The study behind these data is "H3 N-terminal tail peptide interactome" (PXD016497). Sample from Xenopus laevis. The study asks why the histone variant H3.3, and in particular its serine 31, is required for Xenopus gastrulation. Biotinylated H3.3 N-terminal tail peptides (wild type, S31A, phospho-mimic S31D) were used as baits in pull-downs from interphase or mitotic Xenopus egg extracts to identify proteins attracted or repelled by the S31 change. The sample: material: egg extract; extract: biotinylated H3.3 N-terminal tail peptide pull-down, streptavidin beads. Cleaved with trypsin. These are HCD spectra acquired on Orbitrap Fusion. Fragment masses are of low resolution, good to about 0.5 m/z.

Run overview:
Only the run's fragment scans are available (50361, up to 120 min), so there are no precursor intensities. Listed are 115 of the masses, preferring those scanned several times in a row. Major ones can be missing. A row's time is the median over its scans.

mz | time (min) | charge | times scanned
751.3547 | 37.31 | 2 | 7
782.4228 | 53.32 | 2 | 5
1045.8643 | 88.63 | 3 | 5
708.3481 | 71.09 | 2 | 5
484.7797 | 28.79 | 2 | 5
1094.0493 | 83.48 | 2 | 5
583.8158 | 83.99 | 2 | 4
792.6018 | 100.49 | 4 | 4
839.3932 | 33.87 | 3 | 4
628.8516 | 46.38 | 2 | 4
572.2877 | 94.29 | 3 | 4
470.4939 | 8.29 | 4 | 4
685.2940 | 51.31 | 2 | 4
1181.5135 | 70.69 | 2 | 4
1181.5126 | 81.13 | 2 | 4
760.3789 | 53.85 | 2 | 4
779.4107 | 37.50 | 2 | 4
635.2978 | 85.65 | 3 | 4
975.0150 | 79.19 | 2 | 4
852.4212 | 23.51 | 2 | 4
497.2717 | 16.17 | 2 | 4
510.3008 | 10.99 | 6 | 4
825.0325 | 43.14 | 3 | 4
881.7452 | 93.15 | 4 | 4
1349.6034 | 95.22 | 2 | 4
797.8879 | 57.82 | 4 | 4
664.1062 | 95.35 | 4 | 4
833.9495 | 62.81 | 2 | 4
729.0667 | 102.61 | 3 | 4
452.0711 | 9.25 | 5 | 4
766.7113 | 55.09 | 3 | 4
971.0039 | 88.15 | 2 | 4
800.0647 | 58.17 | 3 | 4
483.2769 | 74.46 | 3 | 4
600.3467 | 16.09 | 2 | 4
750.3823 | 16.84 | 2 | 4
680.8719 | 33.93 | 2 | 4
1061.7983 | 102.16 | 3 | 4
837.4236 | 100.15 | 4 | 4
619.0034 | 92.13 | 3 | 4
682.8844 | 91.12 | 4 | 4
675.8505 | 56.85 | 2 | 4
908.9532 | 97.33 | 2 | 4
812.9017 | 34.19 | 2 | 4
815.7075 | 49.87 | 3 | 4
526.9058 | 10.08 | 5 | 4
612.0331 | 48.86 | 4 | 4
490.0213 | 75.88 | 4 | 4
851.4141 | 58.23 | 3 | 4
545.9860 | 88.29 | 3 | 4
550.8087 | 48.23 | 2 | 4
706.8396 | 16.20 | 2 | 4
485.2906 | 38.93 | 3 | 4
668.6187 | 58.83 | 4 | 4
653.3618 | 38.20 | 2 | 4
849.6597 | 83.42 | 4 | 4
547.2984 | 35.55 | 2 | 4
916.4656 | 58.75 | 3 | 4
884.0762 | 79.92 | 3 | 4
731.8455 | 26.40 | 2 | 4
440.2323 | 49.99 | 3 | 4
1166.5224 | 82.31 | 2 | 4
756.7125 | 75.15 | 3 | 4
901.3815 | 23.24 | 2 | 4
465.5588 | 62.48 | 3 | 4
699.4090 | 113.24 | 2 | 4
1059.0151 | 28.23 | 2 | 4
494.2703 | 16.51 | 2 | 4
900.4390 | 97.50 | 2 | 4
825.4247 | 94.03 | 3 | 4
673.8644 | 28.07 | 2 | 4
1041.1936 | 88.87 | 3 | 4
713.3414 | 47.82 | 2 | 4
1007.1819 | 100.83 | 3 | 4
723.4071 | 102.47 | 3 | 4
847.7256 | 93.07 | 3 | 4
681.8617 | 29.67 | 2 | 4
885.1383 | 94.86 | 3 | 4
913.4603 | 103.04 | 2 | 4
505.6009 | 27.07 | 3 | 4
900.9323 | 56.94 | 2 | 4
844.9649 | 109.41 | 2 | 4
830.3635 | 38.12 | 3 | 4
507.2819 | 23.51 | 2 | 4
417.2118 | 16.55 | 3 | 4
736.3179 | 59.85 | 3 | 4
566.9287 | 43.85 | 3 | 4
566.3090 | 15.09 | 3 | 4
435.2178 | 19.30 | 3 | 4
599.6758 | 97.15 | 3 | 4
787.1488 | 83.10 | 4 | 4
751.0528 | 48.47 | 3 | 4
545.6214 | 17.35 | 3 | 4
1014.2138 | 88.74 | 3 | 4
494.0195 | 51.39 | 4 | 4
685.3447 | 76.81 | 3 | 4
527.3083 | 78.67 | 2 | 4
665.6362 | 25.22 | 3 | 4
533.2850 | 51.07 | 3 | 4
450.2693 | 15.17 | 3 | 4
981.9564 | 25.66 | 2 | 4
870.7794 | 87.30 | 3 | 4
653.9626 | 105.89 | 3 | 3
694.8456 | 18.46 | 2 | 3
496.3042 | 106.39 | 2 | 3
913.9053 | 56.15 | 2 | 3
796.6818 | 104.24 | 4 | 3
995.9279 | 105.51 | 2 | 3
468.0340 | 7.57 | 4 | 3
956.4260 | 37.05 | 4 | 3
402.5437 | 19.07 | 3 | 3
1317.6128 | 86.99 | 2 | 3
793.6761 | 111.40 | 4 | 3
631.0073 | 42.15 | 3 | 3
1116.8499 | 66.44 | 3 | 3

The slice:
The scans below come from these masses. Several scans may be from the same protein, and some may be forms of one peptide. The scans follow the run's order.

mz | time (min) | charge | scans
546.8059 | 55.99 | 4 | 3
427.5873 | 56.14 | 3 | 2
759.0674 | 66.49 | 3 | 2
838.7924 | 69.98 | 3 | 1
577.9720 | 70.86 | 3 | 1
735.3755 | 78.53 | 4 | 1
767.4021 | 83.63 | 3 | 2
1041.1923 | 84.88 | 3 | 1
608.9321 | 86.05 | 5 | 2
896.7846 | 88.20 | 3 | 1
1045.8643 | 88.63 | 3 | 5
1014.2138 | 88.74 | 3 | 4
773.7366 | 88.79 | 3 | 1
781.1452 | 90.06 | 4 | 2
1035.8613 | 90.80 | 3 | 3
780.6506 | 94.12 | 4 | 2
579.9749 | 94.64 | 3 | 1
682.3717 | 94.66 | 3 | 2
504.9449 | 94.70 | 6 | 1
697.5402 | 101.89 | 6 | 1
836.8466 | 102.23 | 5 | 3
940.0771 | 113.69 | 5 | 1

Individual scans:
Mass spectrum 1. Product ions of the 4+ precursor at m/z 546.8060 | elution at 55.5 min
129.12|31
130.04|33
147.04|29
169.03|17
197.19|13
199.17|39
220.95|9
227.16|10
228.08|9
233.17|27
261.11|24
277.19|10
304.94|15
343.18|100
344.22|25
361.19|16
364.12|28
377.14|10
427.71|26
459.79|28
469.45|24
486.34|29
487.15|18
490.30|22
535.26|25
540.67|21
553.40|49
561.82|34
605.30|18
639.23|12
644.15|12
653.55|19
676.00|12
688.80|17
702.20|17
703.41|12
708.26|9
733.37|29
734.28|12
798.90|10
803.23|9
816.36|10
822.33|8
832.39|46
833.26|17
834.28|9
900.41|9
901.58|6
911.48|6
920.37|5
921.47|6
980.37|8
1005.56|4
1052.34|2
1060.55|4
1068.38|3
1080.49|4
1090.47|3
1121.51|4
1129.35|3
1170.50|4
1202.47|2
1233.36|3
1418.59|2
Labelled peaks: {"147.04": "y1", "343.18": "y3", "553.40": "y5", "277.19": "y5++", "1005.56": "y10", "911.48": "y17++", "653.55": "y18+++", "227.16": "b2", "364.12": "b3", "1080.49": "b9", "540.67": "b9++", "921.47": "b17++", "129.12": "y1-H2O", "130.04": "y1-NH3", "535.26": "y5-H2O", "199.17": "a2", "676.00": "y13++ or b12++"}
Likeliest peptide: LLHYLGHVM(ox)VNGPT(-h2o)TPIPVK
Match probability: 0.15
Alternative assignments: LLHYLGHVM(ox)VNGPTT(-h2o)PIPVK, probability 0.15
Positional isomers that this scan does not fully resolve.

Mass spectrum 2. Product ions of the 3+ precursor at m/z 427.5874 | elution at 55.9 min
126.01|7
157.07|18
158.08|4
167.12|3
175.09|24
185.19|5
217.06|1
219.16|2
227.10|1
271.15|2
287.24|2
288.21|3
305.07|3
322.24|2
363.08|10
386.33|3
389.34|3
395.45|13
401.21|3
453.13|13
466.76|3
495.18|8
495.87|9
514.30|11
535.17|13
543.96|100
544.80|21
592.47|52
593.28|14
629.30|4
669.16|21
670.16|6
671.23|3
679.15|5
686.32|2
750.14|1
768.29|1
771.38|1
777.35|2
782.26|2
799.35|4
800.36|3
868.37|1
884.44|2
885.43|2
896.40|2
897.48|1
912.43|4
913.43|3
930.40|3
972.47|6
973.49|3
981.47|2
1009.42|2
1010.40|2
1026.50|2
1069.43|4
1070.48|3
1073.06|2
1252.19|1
Labelled peaks: {"175.09": "y1", "288.21": "y2", "401.21": "y3", "514.30": "y4", "629.30": "y5", "466.76": "y7++", "495.18": "y8++", "543.96": "y9++", "363.08": "y9+++", "592.47": "y10++", "395.45": "y10+++", "157.07": "y1-H2O", "271.15": "y2-NH3", "972.47": "y8-NH3", "167.12": "a2", "535.17": "y9-NH3++ or y9-H2O++", "973.49": "y8-NH3 isotope"}
Likeliest peptide: PPPGFRDILLR
Match probability: 0.99

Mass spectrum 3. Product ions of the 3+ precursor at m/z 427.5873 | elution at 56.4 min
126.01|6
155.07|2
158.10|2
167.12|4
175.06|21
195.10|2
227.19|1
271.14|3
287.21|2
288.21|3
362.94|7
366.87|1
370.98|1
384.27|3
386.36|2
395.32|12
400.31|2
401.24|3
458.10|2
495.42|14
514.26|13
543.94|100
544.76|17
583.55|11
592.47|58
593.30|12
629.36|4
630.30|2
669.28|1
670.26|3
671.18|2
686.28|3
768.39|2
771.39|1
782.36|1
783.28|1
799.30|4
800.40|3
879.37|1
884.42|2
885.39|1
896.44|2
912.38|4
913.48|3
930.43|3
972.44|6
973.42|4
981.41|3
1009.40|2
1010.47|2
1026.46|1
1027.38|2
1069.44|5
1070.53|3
The same precursor as scan 2. The peaks in common include scan 2's y2, y3, y4, y5, y8++, y9++, y10++ and y10+++.
Labelled peaks: {"175.06": "y1", "288.21": "y2", "401.24": "y3", "514.26": "y4", "629.36": "y5", "495.42": "y8++", "543.94": "y9++", "592.47": "y10++", "395.32": "y10+++", "195.10": "b2", "158.10": "y1-NH3", "271.14": "y2-NH3", "583.55": "y10-H2O++", "167.12": "a2", "630.30": "y5 isotope"}
Likeliest peptide: PPPGFRDILLR
Match probability: 0.99

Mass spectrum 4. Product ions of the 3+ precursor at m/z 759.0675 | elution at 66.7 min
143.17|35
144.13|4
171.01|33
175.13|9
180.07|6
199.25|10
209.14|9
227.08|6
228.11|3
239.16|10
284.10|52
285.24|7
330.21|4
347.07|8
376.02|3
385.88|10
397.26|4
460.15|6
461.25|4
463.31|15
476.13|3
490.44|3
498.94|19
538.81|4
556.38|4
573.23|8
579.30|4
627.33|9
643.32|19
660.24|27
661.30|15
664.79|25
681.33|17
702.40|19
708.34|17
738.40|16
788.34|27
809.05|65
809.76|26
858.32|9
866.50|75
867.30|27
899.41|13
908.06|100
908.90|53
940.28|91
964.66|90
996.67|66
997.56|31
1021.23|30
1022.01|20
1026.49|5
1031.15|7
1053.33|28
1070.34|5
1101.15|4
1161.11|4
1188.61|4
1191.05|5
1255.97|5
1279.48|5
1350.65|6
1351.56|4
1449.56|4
Labelled peaks: {"175.13": "y1", "347.07": "y3", "460.15": "y4", "573.23": "y5", "660.24": "y6", "788.34": "y7", "463.31": "y8++", "498.94": "y9++", "708.34": "y12++", "809.05": "y14++", "866.50": "y15++", "940.28": "y16++", "627.33": "y16+++", "996.67": "y17++", "664.79": "y17+++", "1053.33": "y18++", "702.40": "y18+++", "171.01": "b2", "284.10": "b3", "397.26": "b4", "199.25": "b4++", "1279.48": "b11", "1350.65": "b12", "908.06": "b16++", "964.66": "b17++", "643.32": "y6-NH3", "899.41": "b16-H2O++", "143.17": "a2", "1351.56": "b12 isotope"}
Likeliest peptide: GLLLM(ox)DTTFRDAHQSLLATR
Match probability: 0.99

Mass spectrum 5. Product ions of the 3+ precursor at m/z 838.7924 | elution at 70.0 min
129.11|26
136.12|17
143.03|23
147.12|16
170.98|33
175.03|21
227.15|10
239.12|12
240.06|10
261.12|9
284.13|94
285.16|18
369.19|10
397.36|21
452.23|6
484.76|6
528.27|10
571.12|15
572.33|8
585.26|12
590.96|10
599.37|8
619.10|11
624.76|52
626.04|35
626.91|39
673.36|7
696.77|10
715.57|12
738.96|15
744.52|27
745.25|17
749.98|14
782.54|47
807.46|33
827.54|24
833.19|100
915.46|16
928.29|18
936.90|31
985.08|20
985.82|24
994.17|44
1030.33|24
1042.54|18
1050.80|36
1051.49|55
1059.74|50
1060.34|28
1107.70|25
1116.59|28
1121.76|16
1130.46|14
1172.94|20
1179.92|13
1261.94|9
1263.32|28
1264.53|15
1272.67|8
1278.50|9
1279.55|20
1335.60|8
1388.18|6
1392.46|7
Compared with scan 4, the neutral mass is about 239.17 Da heavier. Recurring here: scan 4's b2, b3, b4 and y1. Moved by the same mass, divided by the ion's charge: scan 4's y16++ to 1059.74 (y18++ here), y18++ to 1172.94 (y20++ here).
Labelled peaks: {"175.03": "y1", "715.57": "y6", "915.46": "y8", "626.04": "y11++", "936.90": "y16++", "624.76": "y16+++", "994.17": "y17++", "1059.74": "y18++", "1172.94": "y20++", "170.98": "b2", "284.13": "b3", "397.36": "b4", "528.27": "b5", "985.08": "y17-H2O++", "1130.46": "b10-H2O", "143.03": "a2", "369.19": "a4", "585.26": "y5-NH3 or y15-H2O+++", "590.96": "y10++ or y15+++", "744.52": "b7 or y19+++"}
Likeliest peptide: GLLLMDTTFRDAHQSLLATRVR
Match probability: 0.99

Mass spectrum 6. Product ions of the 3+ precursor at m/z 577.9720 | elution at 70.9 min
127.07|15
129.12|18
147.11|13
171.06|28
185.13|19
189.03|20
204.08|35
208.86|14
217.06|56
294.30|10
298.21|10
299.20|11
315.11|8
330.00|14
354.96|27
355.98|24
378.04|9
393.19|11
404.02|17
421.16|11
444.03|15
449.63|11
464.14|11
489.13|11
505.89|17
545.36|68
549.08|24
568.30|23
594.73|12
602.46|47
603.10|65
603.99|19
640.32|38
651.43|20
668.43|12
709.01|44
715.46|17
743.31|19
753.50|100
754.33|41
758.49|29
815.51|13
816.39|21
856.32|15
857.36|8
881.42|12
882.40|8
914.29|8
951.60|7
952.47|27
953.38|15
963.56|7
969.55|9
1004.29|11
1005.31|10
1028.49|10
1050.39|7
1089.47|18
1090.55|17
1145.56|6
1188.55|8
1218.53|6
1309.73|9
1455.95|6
Labelled peaks: {"147.11": "y1", "204.08": "y2", "640.32": "y6", "753.50": "y7", "881.42": "y8", "952.47": "y9", "1089.47": "y10", "545.36": "y10++", "1188.55": "y11", "594.73": "y11++", "651.43": "y12++", "709.01": "y13++", "758.49": "y14++", "816.39": "y15++", "217.06": "b2", "129.12": "y1-H2O", "315.11": "y3-H2O", "298.21": "b3-H2O", "189.03": "a2", "754.33": "y7 isotope", "882.40": "y8 isotope", "953.38": "y9 isotope"}
Likeliest peptide: TDVDLVHAQIHVAEGK
Match probability: 0.99

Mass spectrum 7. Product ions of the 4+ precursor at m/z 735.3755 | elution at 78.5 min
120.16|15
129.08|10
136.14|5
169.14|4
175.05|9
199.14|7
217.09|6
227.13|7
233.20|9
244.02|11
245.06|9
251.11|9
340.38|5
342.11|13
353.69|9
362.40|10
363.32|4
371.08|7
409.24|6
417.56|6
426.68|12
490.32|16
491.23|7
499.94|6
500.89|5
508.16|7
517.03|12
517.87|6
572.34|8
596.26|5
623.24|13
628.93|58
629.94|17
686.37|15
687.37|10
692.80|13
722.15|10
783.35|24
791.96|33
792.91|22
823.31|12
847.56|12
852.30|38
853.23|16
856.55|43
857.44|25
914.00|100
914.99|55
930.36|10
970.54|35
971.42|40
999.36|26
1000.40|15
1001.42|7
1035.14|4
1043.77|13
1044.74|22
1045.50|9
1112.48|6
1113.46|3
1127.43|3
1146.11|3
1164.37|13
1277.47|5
Labelled peaks: {"175.05": "y1", "572.34": "y9++", "628.93": "y10++", "686.37": "y11++", "791.96": "y13++", "856.55": "y14++", "914.00": "y15++", "970.54": "y16++", "1043.77": "y17++", "251.11": "b2", "409.24": "b4", "508.16": "b5", "623.24": "b6", "852.30": "b8", "426.68": "b8++", "999.36": "b9", "1112.48": "b10", "596.26": "y5-NH3", "847.56": "y14-H2O++", "1035.14": "y17-H2O++", "490.32": "y12+++ or b5-H2O", "120.16": "F immonium", "853.23": "b8 isotope", "1000.40": "b9 isotope", "1113.46": "b10 isotope"}
Likeliest peptide: LHGTVDTQFIDENPDLFNLRPVQNR
Match probability: 0.99

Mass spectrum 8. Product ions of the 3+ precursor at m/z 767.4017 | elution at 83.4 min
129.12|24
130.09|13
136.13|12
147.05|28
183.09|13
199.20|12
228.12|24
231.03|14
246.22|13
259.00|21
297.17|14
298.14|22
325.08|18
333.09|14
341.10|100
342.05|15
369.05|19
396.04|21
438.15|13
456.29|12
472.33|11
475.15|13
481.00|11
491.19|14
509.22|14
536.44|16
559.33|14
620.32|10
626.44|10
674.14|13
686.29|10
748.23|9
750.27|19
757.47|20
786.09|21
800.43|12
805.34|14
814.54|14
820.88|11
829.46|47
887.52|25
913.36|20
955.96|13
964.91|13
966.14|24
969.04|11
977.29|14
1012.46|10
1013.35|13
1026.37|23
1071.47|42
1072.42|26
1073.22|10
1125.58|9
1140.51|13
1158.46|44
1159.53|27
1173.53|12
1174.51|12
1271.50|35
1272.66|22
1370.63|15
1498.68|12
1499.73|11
Labelled peaks: {"147.05": "y1", "246.22": "y2", "472.33": "y4", "559.33": "y5", "1071.47": "y9", "1158.46": "y10", "1271.50": "y11", "1370.63": "y12", "686.29": "y12++", "1498.68": "y14", "750.27": "y14++", "887.52": "y16++", "298.14": "b3", "369.05": "b4", "674.14": "b7", "341.10": "y3-H2O", "1140.51": "y10-H2O", "438.15": "b5-H2O", "183.09": "a2", "1072.42": "y9 isotope", "1159.53": "y10 isotope", "1272.66": "y11 isotope", "1499.73": "y14 isotope"}
Likeliest peptide: LD(-h2o)SASAFQGAVISPHYDSLLVK
Match probability: 0.35
Alternative assignments: LDS(-h2o)ASAFQGAVISPHYDSLLVK, probability 0.30; LDSAS(-h2o)AFQGAVISPHYDSLLVK, probability 0.20
Positional isomers that this scan does not fully resolve.

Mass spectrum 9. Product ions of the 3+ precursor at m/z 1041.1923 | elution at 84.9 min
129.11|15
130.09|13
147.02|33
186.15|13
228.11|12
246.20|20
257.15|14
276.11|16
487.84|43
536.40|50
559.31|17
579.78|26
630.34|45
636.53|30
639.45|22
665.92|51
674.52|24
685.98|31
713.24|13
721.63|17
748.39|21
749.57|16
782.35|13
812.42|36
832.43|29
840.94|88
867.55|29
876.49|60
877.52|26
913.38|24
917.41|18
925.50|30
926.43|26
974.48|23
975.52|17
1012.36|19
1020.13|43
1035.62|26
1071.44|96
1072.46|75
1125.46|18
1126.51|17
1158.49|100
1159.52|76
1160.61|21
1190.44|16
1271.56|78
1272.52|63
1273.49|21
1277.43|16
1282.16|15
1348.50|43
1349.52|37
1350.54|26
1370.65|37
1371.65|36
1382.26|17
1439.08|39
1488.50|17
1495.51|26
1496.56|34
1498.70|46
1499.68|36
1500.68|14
Labelled peaks: {"147.02": "y1", "246.20": "y2", "559.31": "y5", "974.48": "y8", "487.84": "y8++", "1071.44": "y9", "536.40": "y9++", "1158.49": "y10", "579.78": "y10++", "1271.56": "y11", "636.53": "y11++", "1370.65": "y12", "685.98": "y12++", "1498.70": "y14", "1012.36": "y29+++", "917.41": "b9", "1190.44": "b12", "1277.43": "b13", "639.45": "b13++", "1348.50": "b14", "1495.51": "b15", "748.39": "b15++", "812.42": "b16++", "840.94": "b17++", "876.49": "b18++", "1282.16": "b25++", "1382.26": "b27++", "1439.08": "b28++", "975.52": "y8 isotope", "1072.46": "y9 isotope", "1272.52": "y11 isotope", "1349.52": "b14 isotope", "1371.65": "y12 isotope", "1499.68": "y14 isotope"}
Likeliest peptide: SGEGM(ox)GIRLDSASAFQGAVISPHYDSLLVK
Match probability: 0.99

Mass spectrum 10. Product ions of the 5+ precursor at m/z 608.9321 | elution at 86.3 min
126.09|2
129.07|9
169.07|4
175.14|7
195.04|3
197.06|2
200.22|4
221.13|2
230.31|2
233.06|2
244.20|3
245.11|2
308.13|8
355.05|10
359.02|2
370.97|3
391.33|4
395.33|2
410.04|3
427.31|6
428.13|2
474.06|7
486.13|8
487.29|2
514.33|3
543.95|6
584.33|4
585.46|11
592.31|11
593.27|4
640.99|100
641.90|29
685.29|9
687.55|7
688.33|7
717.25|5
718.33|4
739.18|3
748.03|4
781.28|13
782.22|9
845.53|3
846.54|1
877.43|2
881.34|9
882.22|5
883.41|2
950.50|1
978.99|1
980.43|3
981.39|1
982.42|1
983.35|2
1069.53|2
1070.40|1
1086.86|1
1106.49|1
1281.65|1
Against scan 2, this peptide measures about 1759.88 Da heavier. The peaks in common include scan 2's y1, y4, y9++ and y10++.
Labelled peaks: {"175.14": "y1", "514.33": "y4", "543.95": "y9++", "592.31": "y10++", "640.99": "y11++", "877.43": "y15++", "585.46": "y15+++", "200.22": "b2", "685.29": "b7", "881.34": "b9", "980.43": "b10", "1069.53": "y9-NH3", "882.22": "b9 isotope", "981.39": "b10 isotope", "1070.40": "y9-NH3 isotope"}
Likeliest peptide: AKPSSVDPVVPPIPM(ox)NDPPPGFRDILLR
Match probability: 0.90

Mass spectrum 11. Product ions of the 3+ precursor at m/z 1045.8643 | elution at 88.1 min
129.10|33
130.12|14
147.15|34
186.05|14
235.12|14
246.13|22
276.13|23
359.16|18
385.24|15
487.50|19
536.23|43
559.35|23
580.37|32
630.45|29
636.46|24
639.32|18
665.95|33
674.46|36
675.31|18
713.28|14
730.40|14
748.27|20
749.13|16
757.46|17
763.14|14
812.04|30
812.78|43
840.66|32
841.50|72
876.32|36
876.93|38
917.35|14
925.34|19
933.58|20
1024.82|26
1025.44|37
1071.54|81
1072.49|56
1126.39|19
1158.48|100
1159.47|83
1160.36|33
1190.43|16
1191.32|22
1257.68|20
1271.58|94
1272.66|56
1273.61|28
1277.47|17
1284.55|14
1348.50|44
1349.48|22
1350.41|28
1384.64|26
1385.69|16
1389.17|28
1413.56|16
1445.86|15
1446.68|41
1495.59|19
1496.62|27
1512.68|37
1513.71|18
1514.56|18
Labelled peaks: none
Likeliest peptide: not identified

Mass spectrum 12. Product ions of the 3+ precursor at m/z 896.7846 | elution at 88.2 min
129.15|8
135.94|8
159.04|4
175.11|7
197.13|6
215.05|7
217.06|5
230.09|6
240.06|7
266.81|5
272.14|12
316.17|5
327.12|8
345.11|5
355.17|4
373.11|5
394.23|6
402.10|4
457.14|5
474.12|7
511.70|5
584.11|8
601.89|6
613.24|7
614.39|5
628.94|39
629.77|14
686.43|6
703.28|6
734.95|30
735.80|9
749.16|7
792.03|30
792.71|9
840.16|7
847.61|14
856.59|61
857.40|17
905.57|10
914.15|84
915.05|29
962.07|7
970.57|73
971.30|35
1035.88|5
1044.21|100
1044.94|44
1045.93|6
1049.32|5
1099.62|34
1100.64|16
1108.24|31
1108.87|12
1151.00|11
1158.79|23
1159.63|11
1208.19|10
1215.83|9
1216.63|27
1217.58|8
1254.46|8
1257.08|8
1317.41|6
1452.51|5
Compared with scan 7, this peptide measures about 250.14 Da lighter. Shared peaks include scan 7's y1, y10++, y11++, y13++, y14++, y15++, y16++ and y17++. Moved by the same mass: that scan's b4 to 159.04 (b2 here), b6 to 373.11 (b4 here), b9 to 749.16 (b7 here).
Labelled peaks: {"175.11": "y1", "613.24": "y5", "628.94": "y10++", "686.43": "y11++", "734.95": "y12++", "792.03": "y13++", "856.59": "y14++", "914.15": "y15++", "970.57": "y16++", "1044.21": "y17++", "1108.24": "y18++", "1158.79": "y19++", "1215.83": "y20++", "159.04": "b2", "373.11": "b4", "474.12": "b5", "749.16": "b7", "1317.41": "b12", "272.14": "y2-NH3", "240.06": "b3-H2O", "355.17": "b4-H2O", "584.11": "b6-H2O", "601.89": "b11-H2O++", "230.09": "a3"}
Likeliest peptide: GTVDTQFIDENPDLFNLRPVQNR
Match probability: 0.99

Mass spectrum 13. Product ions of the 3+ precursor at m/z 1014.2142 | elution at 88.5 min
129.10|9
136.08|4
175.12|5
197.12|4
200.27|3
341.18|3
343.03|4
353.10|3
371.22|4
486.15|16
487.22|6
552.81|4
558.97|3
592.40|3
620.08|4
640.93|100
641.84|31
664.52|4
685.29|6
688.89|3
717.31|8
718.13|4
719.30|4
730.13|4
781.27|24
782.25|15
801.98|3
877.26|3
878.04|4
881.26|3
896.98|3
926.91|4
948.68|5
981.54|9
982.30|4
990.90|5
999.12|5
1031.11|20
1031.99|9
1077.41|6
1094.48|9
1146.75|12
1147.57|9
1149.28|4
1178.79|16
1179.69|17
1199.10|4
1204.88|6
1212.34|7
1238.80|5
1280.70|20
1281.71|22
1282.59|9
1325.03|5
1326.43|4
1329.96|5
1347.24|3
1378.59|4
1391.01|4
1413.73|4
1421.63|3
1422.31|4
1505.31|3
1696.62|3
The same neutral mass as scan 10, at another charge, but 2 min later. The peaks in common include that scan's b7, y1, y10++, y11++ and y15++.
Labelled peaks: {"175.12": "y1", "592.40": "y10++", "1280.70": "y11", "640.93": "y11++", "877.26": "y15++", "1031.11": "y18++", "1178.79": "y21++", "685.29": "b7", "1077.41": "b11", "1378.59": "y12-NH3"}
Likeliest peptide: AKPSSVDPVVPPIPM(ox)NDPPPGFRDILLR
Match probability: 0.90

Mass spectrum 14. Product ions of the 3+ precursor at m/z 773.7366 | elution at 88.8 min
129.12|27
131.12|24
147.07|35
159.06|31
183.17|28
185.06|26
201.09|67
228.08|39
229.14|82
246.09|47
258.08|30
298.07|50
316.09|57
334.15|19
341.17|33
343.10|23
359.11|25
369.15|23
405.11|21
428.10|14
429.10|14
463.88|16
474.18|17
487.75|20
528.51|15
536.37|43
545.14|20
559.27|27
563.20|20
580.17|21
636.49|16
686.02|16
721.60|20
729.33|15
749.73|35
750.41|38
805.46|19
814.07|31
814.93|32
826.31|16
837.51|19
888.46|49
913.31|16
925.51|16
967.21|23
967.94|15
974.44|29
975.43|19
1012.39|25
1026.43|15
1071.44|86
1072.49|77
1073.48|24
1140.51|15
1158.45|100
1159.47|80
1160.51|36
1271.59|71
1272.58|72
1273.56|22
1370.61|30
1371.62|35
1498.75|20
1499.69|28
Against scan 9, this peptide measures about 802.37 Da lighter. Shared peaks include scan 9's y9++, y10, y10++, y11, y11++, y12, y12++ and y14.
Labelled peaks: {"147.07": "y1", "246.09": "y2", "559.27": "y5", "837.51": "y7", "974.44": "y8", "487.75": "y8++", "1071.44": "y9", "536.37": "y9++", "1158.45": "y10", "580.17": "y10++", "1271.59": "y11", "636.49": "y11++", "1370.61": "y12", "686.02": "y12++", "721.60": "y13++", "1498.75": "y14", "750.41": "y14++", "888.46": "y16++", "967.21": "y18++", "316.09": "b3", "474.18": "b5", "545.14": "b6", "228.08": "y2-H2O", "341.17": "y3-H2O", "1140.51": "y10-H2O", "805.46": "y15-H2O++", "298.07": "b3-H2O", "369.15": "b4-H2O", "201.09": "a2", "359.11": "y3 or a4", "975.43": "y8 isotope", "1159.47": "y10 isotope"}
Likeliest peptide: LDSASAFQ(deam)GAVISPHYDSLLVK
Match probability: 0.55
Alternative assignments: LDSASAFQGAVISPHYDSLLVK isolated at M+1, probability 0.40
Deamidation and a 13C precursor both add about 1 Da.

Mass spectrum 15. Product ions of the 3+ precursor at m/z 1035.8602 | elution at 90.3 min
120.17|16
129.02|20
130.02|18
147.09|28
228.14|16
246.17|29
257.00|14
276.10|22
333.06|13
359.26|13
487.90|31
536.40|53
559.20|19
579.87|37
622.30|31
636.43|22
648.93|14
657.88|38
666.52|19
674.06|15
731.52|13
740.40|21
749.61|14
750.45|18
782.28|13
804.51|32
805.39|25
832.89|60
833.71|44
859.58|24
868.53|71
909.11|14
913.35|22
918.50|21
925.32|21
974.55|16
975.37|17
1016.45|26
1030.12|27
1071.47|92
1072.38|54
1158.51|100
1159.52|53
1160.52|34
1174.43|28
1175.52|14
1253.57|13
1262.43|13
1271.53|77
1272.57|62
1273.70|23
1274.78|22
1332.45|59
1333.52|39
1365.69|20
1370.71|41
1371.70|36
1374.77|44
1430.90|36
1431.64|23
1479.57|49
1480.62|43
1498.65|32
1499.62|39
Compared with scan 9, the neutral mass is about 16.00 Da lighter. Recurring here: scan 9's y9, y9++, y10, y10++, y11, y11++, y12 and y14. Moved by the same mass, divided by the ion's charge: that scan's b12 to 1174.43, b14 to 1332.45, b15 to 1479.57, b15++ to 740.40, b16++ to 804.51.
Labelled peaks: {"147.09": "y1", "246.17": "y2", "359.26": "y3", "559.20": "y5", "674.06": "y6", "487.90": "y8++", "1071.47": "y9", "536.40": "y9++", "1158.51": "y10", "579.87": "y10++", "1271.53": "y11", "636.43": "y11++", "1370.71": "y12", "1498.65": "y14", "1016.45": "b10", "1174.43": "b12", "1332.45": "b14", "1479.57": "b15", "740.40": "b15++", "804.51": "b16++", "832.89": "b17++", "868.53": "b18++", "1430.90": "b28++", "129.02": "y1-H2O", "228.14": "y2-H2O", "1253.57": "y11-H2O", "731.52": "b15-H2O++", "859.58": "b18-H2O++", "909.11": "b19-H2O++", "974.55": "y8 or b20++", "1030.12": "prec-H2O+++", "120.17": "F immonium", "1072.38": "y9 isotope", "1175.52": "b12 isotope", "1272.57": "y11 isotope", "1333.52": "b14 isotope", "1371.70": "y12 isotope", "1480.62": "b15 isotope"}
Likeliest peptide: SGEGMGIRLDSASAFQGAVISPHYDSLLVK
Match probability: 0.99

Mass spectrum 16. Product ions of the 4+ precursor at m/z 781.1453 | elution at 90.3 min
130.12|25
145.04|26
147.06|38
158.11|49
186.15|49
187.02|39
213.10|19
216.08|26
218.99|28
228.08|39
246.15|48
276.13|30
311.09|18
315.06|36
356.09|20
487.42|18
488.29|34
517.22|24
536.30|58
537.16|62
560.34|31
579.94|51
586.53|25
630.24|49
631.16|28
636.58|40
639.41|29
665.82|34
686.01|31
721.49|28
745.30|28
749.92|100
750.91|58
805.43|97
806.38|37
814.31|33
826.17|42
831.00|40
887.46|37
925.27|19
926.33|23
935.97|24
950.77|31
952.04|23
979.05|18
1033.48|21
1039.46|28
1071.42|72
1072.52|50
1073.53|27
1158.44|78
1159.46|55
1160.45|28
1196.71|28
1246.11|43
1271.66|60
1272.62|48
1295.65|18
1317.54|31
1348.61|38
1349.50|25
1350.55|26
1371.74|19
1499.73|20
Same neutral mass as scan 9, at another charge, but 5 min later. The peaks in common include that scan's y1, y2, y9, y9++, y10, y10++, y11 and y12++.
Labelled peaks: {"147.06": "y1", "246.15": "y2", "1071.42": "y9", "536.30": "y9++", "1158.44": "y10", "579.94": "y10++", "1271.66": "y11", "686.01": "y12++", "721.49": "y13++", "749.92": "y14++", "814.31": "y15++", "887.46": "y16++", "145.04": "b2", "560.34": "b11++", "639.41": "b13++", "1348.61": "b14", "926.33": "b19++", "130.12": "y1-NH3", "228.08": "y2-H2O", "630.24": "b7-H2O", "517.22": "b6-H2O or b10++", "1072.52": "y9 isotope", "1159.46": "y10 isotope", "1272.62": "y11 isotope", "1349.50": "b14 isotope"}
Likeliest peptide: SGEGM(ox)GIRLDSASAFQGAVISPHYDSLLVK
Match probability: 0.99

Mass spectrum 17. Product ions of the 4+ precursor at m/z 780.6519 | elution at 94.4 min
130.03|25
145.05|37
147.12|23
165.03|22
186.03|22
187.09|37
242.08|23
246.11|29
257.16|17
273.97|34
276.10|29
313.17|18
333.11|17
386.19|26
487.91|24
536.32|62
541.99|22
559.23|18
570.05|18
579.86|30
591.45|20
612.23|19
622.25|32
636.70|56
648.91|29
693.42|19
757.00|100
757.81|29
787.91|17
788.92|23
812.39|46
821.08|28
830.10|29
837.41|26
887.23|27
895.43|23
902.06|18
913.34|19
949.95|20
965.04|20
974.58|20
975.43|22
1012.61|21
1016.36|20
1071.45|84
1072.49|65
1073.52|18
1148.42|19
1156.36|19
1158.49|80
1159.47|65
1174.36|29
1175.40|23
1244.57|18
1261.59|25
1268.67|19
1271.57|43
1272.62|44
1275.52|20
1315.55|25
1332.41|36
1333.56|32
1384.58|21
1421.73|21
Labelled peaks: none
Likeliest peptide: not identified

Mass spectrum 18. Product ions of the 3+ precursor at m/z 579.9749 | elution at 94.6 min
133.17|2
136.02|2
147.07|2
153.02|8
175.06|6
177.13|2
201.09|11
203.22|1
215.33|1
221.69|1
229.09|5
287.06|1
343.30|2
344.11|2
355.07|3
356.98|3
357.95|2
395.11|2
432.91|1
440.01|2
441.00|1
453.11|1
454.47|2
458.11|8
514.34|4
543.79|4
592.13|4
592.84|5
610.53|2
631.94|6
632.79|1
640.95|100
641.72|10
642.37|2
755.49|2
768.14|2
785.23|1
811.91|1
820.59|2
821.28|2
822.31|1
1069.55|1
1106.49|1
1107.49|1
Relative to scan 2, this peptide measures about 457.16 Da heavier. Shared peaks include scan 2's y1, y4, y9++ and y10++.
Labelled peaks: {"175.06": "y1", "514.34": "y4", "543.79": "y9++", "592.84": "y10++", "640.95": "y11++", "755.49": "y13++", "229.09": "b2", "458.11": "b4", "631.94": "y11-H2O++", "201.09": "a2 or y3++"}
Likeliest peptide: PMNDPPPGFRDILLR
Match probability: 0.99

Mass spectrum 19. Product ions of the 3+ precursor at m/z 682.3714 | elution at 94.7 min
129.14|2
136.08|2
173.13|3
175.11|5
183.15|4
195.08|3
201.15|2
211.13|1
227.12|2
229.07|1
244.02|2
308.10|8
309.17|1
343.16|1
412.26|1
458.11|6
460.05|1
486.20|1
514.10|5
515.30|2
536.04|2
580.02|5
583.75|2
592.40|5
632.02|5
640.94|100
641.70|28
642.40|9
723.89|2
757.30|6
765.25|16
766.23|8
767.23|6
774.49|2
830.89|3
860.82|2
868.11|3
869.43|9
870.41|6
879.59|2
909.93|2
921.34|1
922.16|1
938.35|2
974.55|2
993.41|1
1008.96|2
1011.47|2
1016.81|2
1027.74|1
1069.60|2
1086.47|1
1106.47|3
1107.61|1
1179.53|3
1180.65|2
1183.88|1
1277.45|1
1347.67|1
Relative to scan 18, this peptide measures about 307.19 Da heavier. Recurring here: that scan's y1, y4, y10++ and y11++. Shifted by that mass: that scan's b2 to 536.04 (b5 here), b4 to 765.25 (b7 here).
Labelled peaks: {"175.11": "y1", "201.15": "y3++", "514.10": "y4", "592.40": "y10++", "640.94": "y11++", "869.43": "y15++", "580.02": "y15+++", "195.08": "b2", "308.10": "b3", "536.04": "b5", "765.25": "b7", "757.30": "b14-H2O++"}
Likeliest peptide: PPIPMNDPPPGFRDILLR
Match probability: 0.99

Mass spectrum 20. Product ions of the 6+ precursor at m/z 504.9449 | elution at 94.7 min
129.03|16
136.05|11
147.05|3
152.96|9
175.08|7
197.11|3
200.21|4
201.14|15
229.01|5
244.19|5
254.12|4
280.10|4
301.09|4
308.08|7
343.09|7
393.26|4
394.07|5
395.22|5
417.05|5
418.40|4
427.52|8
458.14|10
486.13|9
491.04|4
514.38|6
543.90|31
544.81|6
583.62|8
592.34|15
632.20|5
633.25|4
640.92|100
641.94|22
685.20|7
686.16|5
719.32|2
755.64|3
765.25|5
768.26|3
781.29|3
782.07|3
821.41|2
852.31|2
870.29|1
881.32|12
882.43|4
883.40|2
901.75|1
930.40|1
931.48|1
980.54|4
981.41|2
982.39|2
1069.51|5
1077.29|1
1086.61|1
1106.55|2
Against scan 13, the neutral mass is about 16.00 Da lighter. Shared peaks include scan 13's b7, y1, y10++ and y11++.
Labelled peaks: {"175.08": "y1", "201.14": "y3++", "514.38": "y4", "393.26": "y6++", "1086.61": "y9", "543.90": "y9++", "592.34": "y10++", "640.92": "y11++", "200.21": "b2", "685.20": "b7", "343.09": "b7++", "881.32": "b9", "980.54": "b10", "1069.51": "y9-NH3", "280.10": "b3-NH3", "765.25": "b8-NH3", "882.43": "b9 isotope", "981.41": "b10 isotope"}
Likeliest peptide: AKPSSVDPVVPPIPMNDPPPGFRDILLR
Match probability: 0.99

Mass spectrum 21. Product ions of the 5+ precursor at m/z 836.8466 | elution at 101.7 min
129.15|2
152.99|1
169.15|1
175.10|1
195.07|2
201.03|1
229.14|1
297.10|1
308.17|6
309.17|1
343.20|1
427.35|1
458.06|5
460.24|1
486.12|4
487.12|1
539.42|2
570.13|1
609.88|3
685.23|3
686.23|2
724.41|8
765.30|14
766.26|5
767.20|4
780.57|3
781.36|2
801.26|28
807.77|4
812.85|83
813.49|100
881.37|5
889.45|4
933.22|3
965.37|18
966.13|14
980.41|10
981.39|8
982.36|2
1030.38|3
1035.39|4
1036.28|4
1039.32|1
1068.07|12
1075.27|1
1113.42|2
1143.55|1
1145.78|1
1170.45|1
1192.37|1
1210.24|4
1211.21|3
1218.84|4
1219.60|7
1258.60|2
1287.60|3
Against scan 20, this peptide measures about 1155.57 Da heavier. The peaks in common include that scan's b7, b9 and b10. Moved by the same mass, divided by the ion's charge: that scan's y11++ to 1218.84 (y22++ here).
Labelled peaks: {"780.57": "y21+++", "1218.84": "y22++", "812.85": "y22+++", "965.37": "y26+++", "685.23": "b7", "881.37": "b9", "980.41": "b10", "1287.60": "b13", "765.30": "b8-NH3", "766.26": "b8-NH3 isotope"}
Likeliest peptide: AKPSSVDPVVPPIPMNDPPPGFRDILLREGPEGFAQAIR
Match probability: 0.90

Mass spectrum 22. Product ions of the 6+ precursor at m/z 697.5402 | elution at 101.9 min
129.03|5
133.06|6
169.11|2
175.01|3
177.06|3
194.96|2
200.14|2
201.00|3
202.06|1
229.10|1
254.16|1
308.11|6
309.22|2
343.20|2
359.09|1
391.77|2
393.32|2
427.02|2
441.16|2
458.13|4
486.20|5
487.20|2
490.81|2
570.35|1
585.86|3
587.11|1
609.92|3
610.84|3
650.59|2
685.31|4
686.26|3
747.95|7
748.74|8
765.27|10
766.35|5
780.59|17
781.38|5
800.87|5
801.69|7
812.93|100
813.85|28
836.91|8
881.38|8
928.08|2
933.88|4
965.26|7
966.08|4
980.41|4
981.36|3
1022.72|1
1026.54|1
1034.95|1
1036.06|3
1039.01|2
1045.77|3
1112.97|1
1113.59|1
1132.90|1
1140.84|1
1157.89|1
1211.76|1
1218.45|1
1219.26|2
The same neutral mass as scan 21, in a different charge state and at about the same time. Shared peaks include scan 21's b7, b9, b10, y21+++, y22+++ and y26+++.
Labelled peaks: {"175.01": "y1", "780.59": "y21+++", "812.93": "y22+++", "965.26": "y26+++", "685.31": "b7", "391.77": "b8++", "881.38": "b9", "441.16": "b9++", "980.41": "b10", "765.27": "b8-NH3", "766.35": "b8-NH3 isotope", "981.36": "b10 isotope"}
Likeliest peptide: AKPSSVDPVVPPIPMNDPPPGFRDILLREGPEGFAQAIR
Match probability: 0.90

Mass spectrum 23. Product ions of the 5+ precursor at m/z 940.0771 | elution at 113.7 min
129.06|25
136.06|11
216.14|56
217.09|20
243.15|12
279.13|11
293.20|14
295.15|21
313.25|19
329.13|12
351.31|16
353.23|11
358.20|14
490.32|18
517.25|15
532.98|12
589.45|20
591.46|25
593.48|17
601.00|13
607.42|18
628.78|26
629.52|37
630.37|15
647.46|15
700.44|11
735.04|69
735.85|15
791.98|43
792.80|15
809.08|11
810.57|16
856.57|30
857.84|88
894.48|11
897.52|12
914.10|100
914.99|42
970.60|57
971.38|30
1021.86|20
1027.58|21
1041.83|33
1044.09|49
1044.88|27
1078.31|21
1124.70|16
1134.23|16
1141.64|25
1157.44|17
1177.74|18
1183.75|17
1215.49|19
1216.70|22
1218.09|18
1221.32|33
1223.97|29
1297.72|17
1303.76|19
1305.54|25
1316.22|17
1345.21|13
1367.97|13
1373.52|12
Labelled peaks: {"735.04": "y12++", "791.98": "y13++", "856.57": "y14++", "914.10": "y15++", "970.60": "y16++", "1044.09": "y17++", "1216.70": "y20++", "1345.21": "y23++", "216.14": "b2", "329.13": "b3", "1027.58": "b9", "1305.54": "b23++"}
Likeliest peptide: TNIPFLQNVLNNNQFLHGTVDTQ(deam)FIDENPDLFNLRPVQNR
Match probability: 0.50
Alternative assignments: TNIPFLQNVLNNN(deam)QFLHGTVDTQFIDENPDLFNLRPVQNR, probability 0.10; TNIPFLQNVLNN(deam)NQFLHGTVDTQFIDENPDLFNLRPVQNR, probability 0.05; TNIPFLQNVLN(deam)NNQFLHGTVDTQFIDENPDLFNLRPVQNR, probability 0.05
Positional isomers that this scan does not fully resolve.

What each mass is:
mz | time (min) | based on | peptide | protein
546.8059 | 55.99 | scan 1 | LLHYLGHVM(ox)VNGPT(-h2o)TPIPVK (only a guess) | Pyruvate carboxylase (A0A1L8GCZ4), if the peptide is right
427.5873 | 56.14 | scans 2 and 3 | PPPGFRDILLR | Pyruvate carboxylase (A0A1L8GCZ4)
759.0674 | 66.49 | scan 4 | GLLLM(ox)DTTFRDAHQSLLATR | Pyruvate carboxylase (A0A1L8GCZ4)
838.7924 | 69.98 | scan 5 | GLLLMDTTFRDAHQSLLATRVR | Pyruvate carboxylase (A0A1L8GCZ4)
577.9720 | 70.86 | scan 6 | TDVDLVHAQIHVAEGK | Pyruvate carboxylase (A0A1L8GCZ4)
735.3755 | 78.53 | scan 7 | LHGTVDTQFIDENPDLFNLRPVQNR | Pyruvate carboxylase (A0A1L8GCZ4)
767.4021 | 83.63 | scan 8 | LD(-h2o)SASAFQGAVISPHYDSLLVK (site uncertain) | Pyruvate carboxylase (A0A1L8GCZ4)
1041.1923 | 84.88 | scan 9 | SGEGM(ox)GIRLDSASAFQGAVISPHYDSLLVK | Pyruvate carboxylase (A0A1L8GCZ4)
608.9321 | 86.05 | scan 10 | AKPSSVDPVVPPIPM(ox)NDPPPGFRDILLR | Pyruvate carboxylase (A0A1L8GCZ4)
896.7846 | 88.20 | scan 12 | GTVDTQFIDENPDLFNLRPVQNR | Pyruvate carboxylase (A0A1L8GCZ4)
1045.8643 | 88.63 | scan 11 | unassigned | -
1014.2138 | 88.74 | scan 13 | AKPSSVDPVVPPIPM(ox)NDPPPGFRDILLR | Pyruvate carboxylase (A0A1L8GCZ4)
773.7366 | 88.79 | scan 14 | LDSASAFQ(deam)GAVISPHYDSLLVK (uncertain) | Pyruvate carboxylase (A0A1L8GCZ4)
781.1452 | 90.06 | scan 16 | SGEGM(ox)GIRLDSASAFQGAVISPHYDSLLVK | Pyruvate carboxylase (A0A1L8GCZ4)
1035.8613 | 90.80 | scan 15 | SGEGMGIRLDSASAFQGAVISPHYDSLLVK | Pyruvate carboxylase (A0A1L8GCZ4)
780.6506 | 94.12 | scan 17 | unassigned | -
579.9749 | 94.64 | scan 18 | PMNDPPPGFRDILLR | Pyruvate carboxylase (A0A1L8GCZ4)
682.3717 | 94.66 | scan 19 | PPIPMNDPPPGFRDILLR | Pyruvate carboxylase (A0A1L8GCZ4)
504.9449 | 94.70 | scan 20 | AKPSSVDPVVPPIPMNDPPPGFRDILLR | Pyruvate carboxylase (A0A1L8GCZ4)
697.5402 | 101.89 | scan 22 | AKPSSVDPVVPPIPMNDPPPGFRDILLREGPEGFAQAIR | Pyruvate carboxylase (A0A1L8GCZ4)
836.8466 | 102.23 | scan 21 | AKPSSVDPVVPPIPMNDPPPGFRDILLREGPEGFAQAIR | Pyruvate carboxylase (A0A1L8GCZ4)
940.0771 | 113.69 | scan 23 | TNIPFLQNVLNNNQFLHGTVDTQ(deam)FIDENPDLFNLRPVQNR (only a guess) | Pyruvate carboxylase (A0A1L8GCZ4), if the peptide is right

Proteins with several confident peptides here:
- Scans 2, 3, 4, 5, 6, 7, 8, 9, 10, 12, 13, 14, 15, 16, 18, 19, 20, 21 and 22: 12 peptides of Pyruvate carboxylase (LOC108715122, A0A1L8GCZ4). These scans cover residues 340-355, 399-428, 472-496, 520-558 and 562-583 of its 1177 residues. Scans 1 and 23 may belong here too.